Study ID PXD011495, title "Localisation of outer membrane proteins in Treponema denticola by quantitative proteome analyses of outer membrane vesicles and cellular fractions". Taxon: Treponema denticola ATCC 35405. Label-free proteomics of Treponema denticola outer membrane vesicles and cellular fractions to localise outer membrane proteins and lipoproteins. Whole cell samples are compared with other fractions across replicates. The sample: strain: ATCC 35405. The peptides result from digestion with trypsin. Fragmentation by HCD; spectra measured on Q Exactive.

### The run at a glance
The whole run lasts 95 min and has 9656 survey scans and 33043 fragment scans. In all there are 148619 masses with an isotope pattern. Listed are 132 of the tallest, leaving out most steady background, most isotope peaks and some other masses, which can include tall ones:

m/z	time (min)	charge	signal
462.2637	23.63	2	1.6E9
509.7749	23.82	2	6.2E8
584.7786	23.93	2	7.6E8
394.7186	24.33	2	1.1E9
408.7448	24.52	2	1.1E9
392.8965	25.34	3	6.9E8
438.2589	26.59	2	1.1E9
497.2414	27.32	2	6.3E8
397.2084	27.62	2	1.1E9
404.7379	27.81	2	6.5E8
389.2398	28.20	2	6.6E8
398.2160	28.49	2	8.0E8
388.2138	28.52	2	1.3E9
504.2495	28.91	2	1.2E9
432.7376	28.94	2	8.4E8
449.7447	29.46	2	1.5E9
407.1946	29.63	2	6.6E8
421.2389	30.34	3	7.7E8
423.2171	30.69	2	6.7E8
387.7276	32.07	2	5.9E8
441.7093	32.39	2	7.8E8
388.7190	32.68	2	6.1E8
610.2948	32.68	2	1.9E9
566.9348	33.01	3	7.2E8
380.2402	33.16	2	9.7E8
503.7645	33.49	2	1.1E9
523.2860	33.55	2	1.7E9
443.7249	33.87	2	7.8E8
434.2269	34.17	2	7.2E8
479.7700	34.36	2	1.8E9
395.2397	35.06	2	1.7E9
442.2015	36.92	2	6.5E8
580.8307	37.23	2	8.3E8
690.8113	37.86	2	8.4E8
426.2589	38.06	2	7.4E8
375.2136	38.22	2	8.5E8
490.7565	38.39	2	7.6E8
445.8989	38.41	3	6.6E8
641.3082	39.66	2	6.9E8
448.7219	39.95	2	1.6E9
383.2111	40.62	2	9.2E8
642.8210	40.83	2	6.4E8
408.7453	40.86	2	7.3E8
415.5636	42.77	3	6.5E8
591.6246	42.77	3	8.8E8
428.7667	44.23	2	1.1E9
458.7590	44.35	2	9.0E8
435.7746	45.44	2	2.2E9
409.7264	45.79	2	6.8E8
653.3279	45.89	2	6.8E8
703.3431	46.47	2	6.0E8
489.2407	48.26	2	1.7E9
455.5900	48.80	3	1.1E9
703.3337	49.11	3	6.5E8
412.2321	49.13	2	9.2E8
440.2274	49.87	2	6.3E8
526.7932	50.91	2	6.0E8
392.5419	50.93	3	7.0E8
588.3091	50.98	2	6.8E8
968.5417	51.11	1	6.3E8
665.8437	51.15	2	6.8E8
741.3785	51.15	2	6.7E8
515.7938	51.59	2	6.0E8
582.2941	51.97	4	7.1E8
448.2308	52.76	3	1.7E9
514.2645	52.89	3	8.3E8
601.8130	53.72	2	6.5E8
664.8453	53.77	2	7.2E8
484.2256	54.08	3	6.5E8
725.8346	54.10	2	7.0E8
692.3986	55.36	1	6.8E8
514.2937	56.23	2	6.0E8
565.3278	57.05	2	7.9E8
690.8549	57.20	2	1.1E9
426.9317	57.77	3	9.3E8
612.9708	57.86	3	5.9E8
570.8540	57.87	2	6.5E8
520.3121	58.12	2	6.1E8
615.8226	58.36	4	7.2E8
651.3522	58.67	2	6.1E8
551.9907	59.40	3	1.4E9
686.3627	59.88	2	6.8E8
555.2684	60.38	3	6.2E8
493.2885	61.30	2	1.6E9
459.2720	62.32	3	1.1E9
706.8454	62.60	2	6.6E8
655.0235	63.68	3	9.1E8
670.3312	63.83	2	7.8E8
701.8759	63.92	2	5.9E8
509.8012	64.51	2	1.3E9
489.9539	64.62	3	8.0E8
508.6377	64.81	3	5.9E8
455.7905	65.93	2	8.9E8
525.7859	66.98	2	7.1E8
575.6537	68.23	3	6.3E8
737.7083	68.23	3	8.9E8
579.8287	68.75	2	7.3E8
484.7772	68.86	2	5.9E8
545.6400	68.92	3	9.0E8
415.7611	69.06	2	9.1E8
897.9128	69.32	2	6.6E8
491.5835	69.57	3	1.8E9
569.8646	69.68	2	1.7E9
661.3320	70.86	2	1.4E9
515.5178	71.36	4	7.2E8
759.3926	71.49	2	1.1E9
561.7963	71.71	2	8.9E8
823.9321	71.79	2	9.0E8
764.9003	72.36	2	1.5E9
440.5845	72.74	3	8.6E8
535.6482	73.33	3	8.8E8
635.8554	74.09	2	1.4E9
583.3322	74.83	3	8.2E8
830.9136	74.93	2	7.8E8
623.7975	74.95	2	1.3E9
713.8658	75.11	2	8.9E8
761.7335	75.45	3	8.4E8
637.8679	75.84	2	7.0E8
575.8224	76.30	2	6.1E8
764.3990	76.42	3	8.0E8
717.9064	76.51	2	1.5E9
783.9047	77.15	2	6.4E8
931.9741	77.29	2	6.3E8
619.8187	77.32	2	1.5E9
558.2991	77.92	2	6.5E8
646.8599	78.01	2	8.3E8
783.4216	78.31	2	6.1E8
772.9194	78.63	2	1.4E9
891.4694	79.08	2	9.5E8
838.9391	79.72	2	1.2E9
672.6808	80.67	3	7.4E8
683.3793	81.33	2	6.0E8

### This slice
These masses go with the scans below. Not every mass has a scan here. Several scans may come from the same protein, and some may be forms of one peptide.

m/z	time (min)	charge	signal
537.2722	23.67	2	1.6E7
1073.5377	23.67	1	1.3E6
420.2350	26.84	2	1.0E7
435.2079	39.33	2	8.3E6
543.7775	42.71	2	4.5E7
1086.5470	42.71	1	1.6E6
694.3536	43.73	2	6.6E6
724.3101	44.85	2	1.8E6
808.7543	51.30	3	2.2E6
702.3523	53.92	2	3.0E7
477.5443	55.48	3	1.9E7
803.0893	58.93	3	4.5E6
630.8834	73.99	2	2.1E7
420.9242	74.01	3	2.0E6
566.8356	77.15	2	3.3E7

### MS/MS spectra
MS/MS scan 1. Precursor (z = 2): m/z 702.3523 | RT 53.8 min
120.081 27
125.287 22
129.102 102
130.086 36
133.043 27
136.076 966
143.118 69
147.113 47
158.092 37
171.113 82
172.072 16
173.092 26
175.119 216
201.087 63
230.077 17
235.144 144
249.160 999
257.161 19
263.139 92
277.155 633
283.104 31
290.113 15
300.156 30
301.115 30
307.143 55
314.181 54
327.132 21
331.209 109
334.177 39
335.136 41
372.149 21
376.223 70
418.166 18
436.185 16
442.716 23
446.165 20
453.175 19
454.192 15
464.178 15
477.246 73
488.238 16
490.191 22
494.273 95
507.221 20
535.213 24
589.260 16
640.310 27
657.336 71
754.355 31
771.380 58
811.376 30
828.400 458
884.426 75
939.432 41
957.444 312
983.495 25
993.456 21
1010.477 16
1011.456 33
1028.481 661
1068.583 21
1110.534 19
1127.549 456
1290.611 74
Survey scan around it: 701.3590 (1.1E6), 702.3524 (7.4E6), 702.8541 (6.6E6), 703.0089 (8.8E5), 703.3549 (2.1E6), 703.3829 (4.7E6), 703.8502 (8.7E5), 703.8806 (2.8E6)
Proposed sequence: IYVAEGNYYGVR
Confidence: 99%
Annotation:
* 175.12 = y1 +R
* 331.21 = y3 +GV
* 494.27 = y4 +Y
* 657.34 = y5 +Y
* 771.38 = y6 +N
* 828.40 = y7 +G
* 957.44 = y8 +E
* 1028.48 = y9 +A
* 1127.55 = y10 +V
* 1290.61 = y11 +Y
* 277.16 = b2 +IY
* 376.22 = b3 +V
* 158.09 = y1-NH3
* 257.16 = y2-NH3
* 314.18 = y3-NH3
* 477.25 = y4-NH3
* 640.31 = y5-NH3
* 754.36 = y6-NH3
* 811.38 = y7-NH3
* 939.43 = y8-H2O
* 1010.48 = y9-H2O
* 1011.46 = y9-NH3
* 249.16 = a2
* 143.12 = int(VA-CO)
* 171.11 = int(VA)
* 172.07 = int(GN)
* 173.09 = int(AE-CO)
* 201.09 = int(AE)
* 235.14 = int(YV-CO)
* 263.14 = int(YV)
* 283.10 = int(EGN-H2O)
* 300.16 = int(VAE)
* 301.12 = int(EGN)
* 327.13 = int(YY)
* 334.18 = int(YVA)
* 335.14 = int(GNY)
* 372.15 = int(AEGN)
* 464.18 = int(EGNY)
* 136.08 = immonium Y

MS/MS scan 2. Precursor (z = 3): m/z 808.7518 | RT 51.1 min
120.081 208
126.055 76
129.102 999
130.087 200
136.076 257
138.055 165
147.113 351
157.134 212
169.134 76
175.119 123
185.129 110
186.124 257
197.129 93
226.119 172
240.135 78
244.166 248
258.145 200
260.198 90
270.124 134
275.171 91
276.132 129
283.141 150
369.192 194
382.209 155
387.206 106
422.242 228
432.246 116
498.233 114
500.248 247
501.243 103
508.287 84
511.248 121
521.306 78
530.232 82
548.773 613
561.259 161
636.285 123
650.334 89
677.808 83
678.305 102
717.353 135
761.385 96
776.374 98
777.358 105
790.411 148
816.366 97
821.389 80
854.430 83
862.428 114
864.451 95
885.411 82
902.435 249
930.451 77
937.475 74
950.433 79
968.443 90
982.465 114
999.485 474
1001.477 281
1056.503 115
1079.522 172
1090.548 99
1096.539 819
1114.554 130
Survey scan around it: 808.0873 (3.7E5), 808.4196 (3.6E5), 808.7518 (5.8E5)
Proposed sequence: GKPQGVETGM(+15.99)LVLPPGQGVNGNEK isolated at M+2
Confidence: 90%
Annotation:
* 147.11 = y1 +K
* 561.26 = y5
* 717.35 = y7 +GV
* 902.44 = y9 +GQ
* 999.49 = y10 +P
* 500.25 = y10++
* 1096.54 = y11 +P
* 548.77 = y11++
* 186.12 = b2 +GK
* 854.43 = b9
* 1001.48 = b10 +M(+15.99)
* 501.24 = b10++
* 1114.55 = b11 +L
* 129.10 = y1-H2O
* 130.09 = y1-NH3
* 258.15 = y2-H2O
* 885.41 = y9-NH3
* 982.47 = y10-NH3
* 1079.52 = y11-NH3
* 226.12 = b5-NH3++
* 937.48 = b10-CH4SO
* 283.14 = int(PQG)
* 382.21 = int(PQGV)
* 511.25 = int(PQGVE)

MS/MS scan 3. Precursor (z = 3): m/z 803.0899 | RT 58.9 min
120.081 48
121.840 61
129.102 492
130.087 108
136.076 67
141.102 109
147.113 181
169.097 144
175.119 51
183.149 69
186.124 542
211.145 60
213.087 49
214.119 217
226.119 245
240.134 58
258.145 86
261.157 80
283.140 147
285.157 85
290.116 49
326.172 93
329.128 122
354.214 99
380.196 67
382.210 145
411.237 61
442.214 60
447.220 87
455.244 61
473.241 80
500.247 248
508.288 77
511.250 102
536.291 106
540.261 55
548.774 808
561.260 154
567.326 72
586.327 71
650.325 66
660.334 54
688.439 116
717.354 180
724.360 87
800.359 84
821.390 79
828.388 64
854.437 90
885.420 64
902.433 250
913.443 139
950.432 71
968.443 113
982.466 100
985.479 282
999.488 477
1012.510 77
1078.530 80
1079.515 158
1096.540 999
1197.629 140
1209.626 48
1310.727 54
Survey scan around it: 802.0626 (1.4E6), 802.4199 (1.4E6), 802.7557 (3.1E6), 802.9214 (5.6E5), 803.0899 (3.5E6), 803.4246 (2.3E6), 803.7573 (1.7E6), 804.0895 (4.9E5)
Proposed sequence: GKPQGVETGMLVLPPGQGVNGNEK isolated at M+1
Confidence: 99%
Annotation:
* 147.11 = y1 +K
* 447.22 = y4 +GNE
* 561.26 = y5 +N
* 660.33 = y6 +V
* 717.35 = y7 +G
* 902.43 = y9 +GQ
* 999.49 = y10 +P
* 500.25 = y10++
* 1096.54 = y11 +P
* 548.77 = y11++
* 1209.63 = y12 +L
* 186.12 = b2 +GK
* 411.24 = b4 +PQ
* 567.33 = b6 +GV
* 854.44 = b9 +ETG
* 985.48 = b10 +M
* 1197.63 = b12 +LV
* 1310.73 = b13 +L
* 129.10 = y1-H2O
* 130.09 = y1-NH3
* 258.15 = y2-H2O
* 828.39 = y8-NH3
* 982.47 = y10-NH3
* 1078.53 = y11-H2O
* 1079.52 = y11-NH3
* 540.26 = y11-NH3++
* 169.10 = b2-NH3
* 226.12 = b5-NH3++
* 968.44 = b10-NH3
* 183.15 = int(LP-CO)
* 211.15 = int(LP)
* 214.12 = int(VN)
* 283.14 = int(PQG)
* 285.16 = int(QGV)
* 290.12 = int(TGM)
* 354.21 = int(KPQ)
* 380.20 = int(PPGQ)
* 382.21 = int(PQGV)
* 511.25 = int(PQGVE)

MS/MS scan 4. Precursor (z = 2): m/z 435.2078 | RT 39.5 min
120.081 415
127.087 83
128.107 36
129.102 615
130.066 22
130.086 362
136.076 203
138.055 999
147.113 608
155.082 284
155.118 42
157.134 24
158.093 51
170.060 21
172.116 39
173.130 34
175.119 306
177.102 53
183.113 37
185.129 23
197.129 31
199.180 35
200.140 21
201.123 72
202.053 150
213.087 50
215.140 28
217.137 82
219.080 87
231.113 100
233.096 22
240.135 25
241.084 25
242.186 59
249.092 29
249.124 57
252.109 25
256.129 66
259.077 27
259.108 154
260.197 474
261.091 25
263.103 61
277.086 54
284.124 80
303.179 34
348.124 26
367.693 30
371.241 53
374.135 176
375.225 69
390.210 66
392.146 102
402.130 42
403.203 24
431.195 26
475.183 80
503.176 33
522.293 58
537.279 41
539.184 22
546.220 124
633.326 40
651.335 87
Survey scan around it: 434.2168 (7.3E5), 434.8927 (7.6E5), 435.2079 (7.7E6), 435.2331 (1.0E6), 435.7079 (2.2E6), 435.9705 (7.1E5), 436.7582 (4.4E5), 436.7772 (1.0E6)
Proposed sequence: AM(+15.99)EFDIK
Confidence: 99%
Annotation:
* 147.11 = y1 +K
* 260.20 = y2 +I
* 375.23 = y3 +D
* 522.29 = y4 +F
* 651.34 = y5 +E
* 219.08 = b2 +AM(+15.99)
* 348.12 = b3 +E
* 129.10 = y1-H2O
* 130.09 = y1-NH3
* 242.19 = y2-H2O
* 633.33 = y5-H2O
* 155.08 = b2-CH4SO
* 284.12 = b3-CH4SO
* 431.20 = b4-CH4SO
* 546.22 = b5-CH4SO
* 374.14 = int(EFD-H2O)
* 392.15 = int(EFD)
* 539.18 = int(M(+15.99)EFD)
* 120.08 = immonium F

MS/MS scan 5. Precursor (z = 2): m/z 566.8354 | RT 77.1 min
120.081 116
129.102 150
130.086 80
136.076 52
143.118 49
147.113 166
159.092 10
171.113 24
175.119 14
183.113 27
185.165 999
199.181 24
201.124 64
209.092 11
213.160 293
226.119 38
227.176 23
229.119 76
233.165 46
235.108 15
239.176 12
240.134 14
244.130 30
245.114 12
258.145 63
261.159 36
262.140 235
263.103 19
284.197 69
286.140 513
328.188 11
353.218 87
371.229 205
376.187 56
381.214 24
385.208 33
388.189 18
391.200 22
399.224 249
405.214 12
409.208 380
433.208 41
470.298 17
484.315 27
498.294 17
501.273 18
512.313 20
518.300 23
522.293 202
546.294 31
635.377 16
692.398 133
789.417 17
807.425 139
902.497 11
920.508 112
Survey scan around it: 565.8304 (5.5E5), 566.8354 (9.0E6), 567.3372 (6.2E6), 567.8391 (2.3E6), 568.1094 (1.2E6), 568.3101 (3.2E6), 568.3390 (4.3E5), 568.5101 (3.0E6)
Proposed sequence: LVIDGIIFDK
Confidence: 99%
Annotation:
* 147.11 = y1 +K
* 262.14 = y2 +D
* 409.21 = y3 +F
* 522.29 = y4 +I
* 635.38 = y5 +I
* 692.40 = y6 +G
* 807.43 = y7 +D
* 920.51 = y8 +I
* 213.16 = b2 +LV
* 498.29 = b5 +IDG
* 129.10 = y1-H2O
* 130.09 = y1-NH3
* 244.13 = y2-H2O
* 245.11 = y2-NH3
* 391.20 = y3-H2O
* 789.42 = y7-H2O
* 902.50 = y8-H2O
* 185.17 = a2
* 470.30 = a5
* 143.12 = int(GI-CO)
* 171.11 = int(GI)
* 199.18 = int(II-CO)
* 201.12 = int(ID-CO)
* 227.18 = int(II)
* 229.12 = int(ID)
* 233.17 = int(IF-CO)
* 235.11 = int(FD-CO)
* 261.16 = int(IF)
* 263.10 = int(FD)
* 284.20 = int(GII)
* 286.14 = int(IDG)
* 328.19 = int(VID)
* 376.19 = int(IFD)
* 385.21 = int(VIDG)
* 399.22 = int(IDGI)
* 120.08 = immonium F

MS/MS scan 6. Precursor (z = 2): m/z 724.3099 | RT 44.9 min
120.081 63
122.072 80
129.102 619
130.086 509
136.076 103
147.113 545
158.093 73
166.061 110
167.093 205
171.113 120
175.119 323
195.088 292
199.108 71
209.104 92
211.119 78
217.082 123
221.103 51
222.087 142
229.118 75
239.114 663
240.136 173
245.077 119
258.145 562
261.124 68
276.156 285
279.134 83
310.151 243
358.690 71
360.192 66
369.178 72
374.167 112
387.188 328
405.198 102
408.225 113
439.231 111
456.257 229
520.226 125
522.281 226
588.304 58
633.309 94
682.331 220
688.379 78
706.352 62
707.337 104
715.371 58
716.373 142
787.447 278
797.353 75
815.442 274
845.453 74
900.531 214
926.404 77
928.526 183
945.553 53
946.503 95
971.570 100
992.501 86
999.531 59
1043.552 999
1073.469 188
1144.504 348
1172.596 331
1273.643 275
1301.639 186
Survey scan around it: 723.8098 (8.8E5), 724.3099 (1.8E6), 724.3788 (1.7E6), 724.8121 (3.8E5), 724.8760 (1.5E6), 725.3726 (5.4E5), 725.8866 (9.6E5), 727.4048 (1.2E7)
Proposed sequence: THAFEDM(+15.99)GYGFR isolated at M+1
Confidence: 40%
Annotation:
* 175.12 = y1 +R
* 239.11 = b2 +TH
* 310.15 = b3 +A
* 158.09 = y1-NH3
* 682.33 = y6-CH4SO
* 797.35 = y7-CH4SO
* 926.40 = y8-CH4SO
* 1073.47 = y9-CH4SO
* 1144.50 = y10-CH4SO
* 221.10 = b2-H2O
* 211.12 = a2
* 120.08 = immonium F
* 136.08 = immonium Y

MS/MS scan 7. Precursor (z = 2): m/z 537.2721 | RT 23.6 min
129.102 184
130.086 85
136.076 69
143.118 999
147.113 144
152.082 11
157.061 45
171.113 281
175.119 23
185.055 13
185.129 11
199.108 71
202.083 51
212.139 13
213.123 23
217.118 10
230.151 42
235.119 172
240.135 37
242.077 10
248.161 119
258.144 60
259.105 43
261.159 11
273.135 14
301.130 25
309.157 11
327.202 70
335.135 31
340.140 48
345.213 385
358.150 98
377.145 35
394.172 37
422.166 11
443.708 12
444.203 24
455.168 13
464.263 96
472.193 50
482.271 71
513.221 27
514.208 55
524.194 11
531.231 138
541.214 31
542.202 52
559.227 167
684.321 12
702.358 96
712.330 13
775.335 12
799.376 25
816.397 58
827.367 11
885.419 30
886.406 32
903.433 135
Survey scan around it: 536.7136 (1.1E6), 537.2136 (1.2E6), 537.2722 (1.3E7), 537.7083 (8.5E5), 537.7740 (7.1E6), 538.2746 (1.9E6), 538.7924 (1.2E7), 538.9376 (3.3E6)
Proposed sequence: GLSNGYHPTK
Confidence: 99%
Annotation:
* 147.11 = y1 +K
* 248.16 = y2 +T
* 345.21 = y3 +P
* 482.27 = y4 +H
* 702.36 = y6 +GY
* 816.40 = y7 +N
* 903.43 = y8 +S
* 171.11 = b2 +GL
* 258.14 = b3 +S
* 129.10 = y1-H2O
* 130.09 = y1-NH3
* 327.20 = y3-H2O
* 464.26 = y4-H2O
* 799.38 = y7-NH3
* 885.42 = y8-H2O
* 886.41 = y8-NH3
* 443.71 = y8-NH3++
* 240.14 = b3-H2O
* 143.12 = a2
* 230.15 = a3
* 199.11 = int(PT)
* 202.08 = int(SN)
* 235.12 = int(HP)
* 259.11 = int(SNG)
* 273.14 = int(YH-CO)
* 301.13 = int(YH)
* 335.14 = int(NGY)
* 358.15 = int(GYH)
* 422.17 = int(SNGY)
* 472.19 = int(NGYH)
* 136.08 = immonium Y

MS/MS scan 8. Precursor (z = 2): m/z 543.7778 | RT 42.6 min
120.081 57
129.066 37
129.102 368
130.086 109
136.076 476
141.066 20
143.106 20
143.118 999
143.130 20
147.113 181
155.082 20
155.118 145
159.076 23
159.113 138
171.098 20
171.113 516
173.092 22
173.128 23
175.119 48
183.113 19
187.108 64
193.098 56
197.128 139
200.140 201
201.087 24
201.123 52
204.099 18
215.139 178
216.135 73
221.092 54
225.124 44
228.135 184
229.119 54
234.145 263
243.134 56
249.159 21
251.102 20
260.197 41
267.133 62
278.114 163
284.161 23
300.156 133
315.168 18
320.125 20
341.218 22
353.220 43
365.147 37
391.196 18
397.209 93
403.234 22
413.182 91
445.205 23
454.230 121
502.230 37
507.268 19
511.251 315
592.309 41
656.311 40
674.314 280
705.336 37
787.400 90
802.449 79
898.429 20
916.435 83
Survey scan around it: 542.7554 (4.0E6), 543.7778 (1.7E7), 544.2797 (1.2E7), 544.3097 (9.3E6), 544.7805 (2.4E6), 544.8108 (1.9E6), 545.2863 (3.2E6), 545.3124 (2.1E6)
Proposed sequence: AVEIYGGYSK
Confidence: 99%
Annotation:
* 147.11 = y1 +K
* 234.15 = y2 +S
* 397.21 = y3 +Y
* 454.23 = y4 +G
* 511.25 = y5 +G
* 674.31 = y6 +Y
* 787.40 = y7 +I
* 916.44 = y8 +E
* 171.11 = b2 +AV
* 300.16 = b3 +E
* 129.10 = y1-H2O
* 130.09 = y1-NH3
* 216.14 = y2-H2O
* 898.43 = y8-H2O
* 143.12 = a2
* 193.10 = int(YG-CO)
* 201.12 = int(VE-CO)
* 215.14 = int(EI-CO)
* 221.09 = int(YG)
* 225.12 = int(EI-H2O)
* 229.12 = int(VE)
* 243.13 = int(EI)
* 251.10 = int(YS)
* 278.11 = int(YGG)
* 365.15 = int(GGYS)
* 391.20 = int(IYGG)
* 136.08 = immonium Y

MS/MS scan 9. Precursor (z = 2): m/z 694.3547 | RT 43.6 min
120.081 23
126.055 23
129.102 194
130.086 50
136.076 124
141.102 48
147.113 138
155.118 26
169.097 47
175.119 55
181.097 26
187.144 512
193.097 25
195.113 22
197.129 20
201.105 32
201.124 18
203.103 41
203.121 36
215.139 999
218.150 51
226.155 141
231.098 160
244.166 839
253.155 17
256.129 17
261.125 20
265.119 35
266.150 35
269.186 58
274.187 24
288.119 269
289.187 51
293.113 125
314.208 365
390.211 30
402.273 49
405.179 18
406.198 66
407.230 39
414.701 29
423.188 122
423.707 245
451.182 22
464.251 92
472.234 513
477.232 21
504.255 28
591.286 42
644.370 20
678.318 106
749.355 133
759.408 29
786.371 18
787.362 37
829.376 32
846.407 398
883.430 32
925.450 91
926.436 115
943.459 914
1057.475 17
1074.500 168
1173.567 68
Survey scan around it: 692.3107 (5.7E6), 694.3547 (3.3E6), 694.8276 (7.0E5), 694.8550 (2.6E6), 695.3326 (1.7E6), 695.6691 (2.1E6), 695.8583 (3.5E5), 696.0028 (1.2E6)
Proposed sequence: TLVMPPASSNGTGR
Confidence: 99%
Annotation:
* 175.12 = y1 +R
* 390.21 = y4 +GTG
* 504.26 = y5 +N
* 591.29 = y6 +S
* 678.32 = y7 +S
* 749.36 = y8 +A
* 846.41 = y9 +P
* 423.71 = y9++
* 943.46 = y10 +P
* 472.23 = y10++
* 1074.50 = y11 +M
* 1173.57 = y12 +V
* 215.14 = b2 +TL
* 314.21 = b3 +V
* 829.38 = y9-NH3
* 414.70 = y9-H2O++
* 925.45 = y10-H2O
* 926.44 = y10-NH3
* 1057.48 = y11-NH3
* 197.13 = b2-H2O
* 187.14 = a2
* 141.10 = int(PA-CO)
* 169.10 = int(PA)
* 195.11 = int(PP)
* 256.13 = int(PAS)
* 266.15 = int(PPA)

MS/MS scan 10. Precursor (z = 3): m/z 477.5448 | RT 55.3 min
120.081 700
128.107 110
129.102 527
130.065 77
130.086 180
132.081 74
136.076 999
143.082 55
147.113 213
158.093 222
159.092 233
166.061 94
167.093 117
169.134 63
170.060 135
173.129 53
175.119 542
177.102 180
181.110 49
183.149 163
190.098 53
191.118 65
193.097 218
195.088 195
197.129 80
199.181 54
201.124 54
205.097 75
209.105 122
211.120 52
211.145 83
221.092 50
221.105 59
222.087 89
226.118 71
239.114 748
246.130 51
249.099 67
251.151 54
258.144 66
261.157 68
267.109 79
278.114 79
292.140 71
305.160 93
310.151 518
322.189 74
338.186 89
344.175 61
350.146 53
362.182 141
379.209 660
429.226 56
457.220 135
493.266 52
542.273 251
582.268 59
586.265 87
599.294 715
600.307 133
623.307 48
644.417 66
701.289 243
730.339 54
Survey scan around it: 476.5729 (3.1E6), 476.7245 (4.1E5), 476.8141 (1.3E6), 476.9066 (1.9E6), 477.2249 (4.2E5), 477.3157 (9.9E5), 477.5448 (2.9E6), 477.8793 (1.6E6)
Proposed sequence: THAFEDMGYGFR
Confidence: 99%
Annotation:
* 175.12 = y1 +R
* 322.19 = y2 +F
* 379.21 = y3 +G
* 542.27 = y4 +Y
* 599.29 = y5 +G
* 730.34 = y6 +M
* 239.11 = b2 +TH
* 310.15 = b3 +A
* 457.22 = b4 +F
* 586.27 = b5 +E
* 701.29 = b6 +D
* 158.09 = y1-NH3
* 305.16 = y2-NH3
* 362.18 = y3-NH3
* 582.27 = y5-NH3
* 221.11 = b2-H2O
* 292.14 = b3-H2O
* 211.12 = a2
* 429.23 = a4
* 177.10 = int(GF-CO)
* 181.11 = int(HA-CO)
* 193.10 = int(GY-CO)
* 205.10 = int(GF)
* 209.11 = int(HA)
* 221.09 = int(GY)
* 278.11 = int(GYG)
* 120.08 = immonium F
* 136.08 = immonium Y

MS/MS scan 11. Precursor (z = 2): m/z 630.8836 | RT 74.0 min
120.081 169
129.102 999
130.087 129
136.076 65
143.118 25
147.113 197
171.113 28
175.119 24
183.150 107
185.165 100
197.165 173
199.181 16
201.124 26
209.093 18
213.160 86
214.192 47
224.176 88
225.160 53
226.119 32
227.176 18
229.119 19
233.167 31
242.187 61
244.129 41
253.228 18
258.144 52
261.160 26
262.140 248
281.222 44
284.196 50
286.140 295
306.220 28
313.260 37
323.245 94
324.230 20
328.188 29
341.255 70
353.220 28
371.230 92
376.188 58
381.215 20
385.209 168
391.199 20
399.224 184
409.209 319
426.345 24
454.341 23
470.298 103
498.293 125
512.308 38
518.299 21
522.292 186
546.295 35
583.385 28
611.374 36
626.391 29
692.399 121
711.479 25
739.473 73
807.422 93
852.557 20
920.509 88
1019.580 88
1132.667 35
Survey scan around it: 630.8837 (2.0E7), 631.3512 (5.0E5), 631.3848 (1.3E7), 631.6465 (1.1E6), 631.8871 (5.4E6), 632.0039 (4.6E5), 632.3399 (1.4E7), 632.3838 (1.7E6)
Compared with scan 5, this peptide measures about 128.10 Da heavier. Recurring here: that scan's y1, y2, y3, y4, y6, y7 and y8. Moved by the same mass: scan 5's b2 to 341.26 (b3 here), b5 to 626.39 (b6 here).
Proposed sequence: KLVIDGIIFDK
Confidence: 99%
Annotation:
* 147.11 = y1 +K
* 262.14 = y2 +D
* 409.21 = y3 +F
* 522.29 = y4 +I
* 692.40 = y6 +GI
* 807.42 = y7 +D
* 920.51 = y8 +I
* 1019.58 = y9 +V
* 1132.67 = y10 +L
* 242.19 = b2 +KL
* 341.26 = b3 +V
* 454.34 = b4 +I
* 626.39 = b6 +DG
* 739.47 = b7 +I
* 852.56 = b8 +I
* 129.10 = y1-H2O
* 130.09 = y1-NH3
* 244.13 = y2-H2O
* 391.20 = y3-H2O
* 224.18 = b2-H2O
* 225.16 = b2-NH3
* 323.25 = b3-H2O
* 324.23 = b3-NH3
* 214.19 = a2
* 313.26 = a3
* 426.35 = a4
* 711.48 = a7
* 143.12 = int(GI-CO)
* 171.11 = int(GI)
* 185.17 = int(LV-CO)
* 199.18 = int(II-CO)
* 201.12 = int(ID-CO)
* 213.16 = int(LV)
* 227.18 = int(II)
* 229.12 = int(ID)
* 233.17 = int(IF-CO)
* 261.16 = int(IF)
* 284.20 = int(GII)
* 286.14 = int(IDG)
* 328.19 = int(VID)
* 376.19 = int(IFD)
* 385.21 = int(VIDG)
* 399.22 = int(IDGI)
* 120.08 = immonium F

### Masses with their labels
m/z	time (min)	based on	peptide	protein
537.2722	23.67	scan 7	GLSNGYHPTK	DUF1565 domain-containing protein (Q73KK8)
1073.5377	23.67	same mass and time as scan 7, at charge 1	GLSNGYHPTK	DUF1565 domain-containing protein (Q73KK8)
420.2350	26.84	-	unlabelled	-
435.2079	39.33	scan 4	AM(+15.99)EFDIK	DUF1565 domain-containing protein (Q73KK8)
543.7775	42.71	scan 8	AVEIYGGYSK	DUF1565 domain-containing protein (Q73KK8)
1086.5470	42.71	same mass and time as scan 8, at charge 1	AVEIYGGYSK	DUF1565 domain-containing protein (Q73KK8)
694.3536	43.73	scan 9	TLVMPPASSNGTGR	DUF1565 domain-containing protein (Q73KK8)
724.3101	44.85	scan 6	THAFEDM(+15.99)GYGFR isolated at M+1 (only a guess)	DUF1565 domain-containing protein (Q73KK8), if the peptide is right
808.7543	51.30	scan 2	GKPQGVETGM(+15.99)LVLPPGQGVNGNEK isolated at M+2	DUF1565 domain-containing protein (Q73KK8)
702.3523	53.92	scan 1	IYVAEGNYYGVR	DUF1565 domain-containing protein (Q73KK8)
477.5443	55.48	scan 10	THAFEDMGYGFR	DUF1565 domain-containing protein (Q73KK8)
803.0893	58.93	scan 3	GKPQGVETGMLVLPPGQGVNGNEK isolated at M+1	DUF1565 domain-containing protein (Q73KK8)
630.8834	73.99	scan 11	KLVIDGIIFDK	DUF1565 domain-containing protein (Q73KK8)
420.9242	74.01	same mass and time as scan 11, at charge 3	KLVIDGIIFDK	DUF1565 domain-containing protein (Q73KK8)
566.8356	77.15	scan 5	LVIDGIIFDK	DUF1565 domain-containing protein (Q73KK8)

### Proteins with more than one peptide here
- Scans 1, 2, 3, 4, 5, 7, 8, 9, 10 and 11: 9 peptides of DUF1565 domain-containing protein (TDE_2210, Q73KK8). These scans cover residues 58-69, 79-88, 100-113, 117-123, 129-173 and 257-268 of its 435 residues. Scan 6 may belong here too.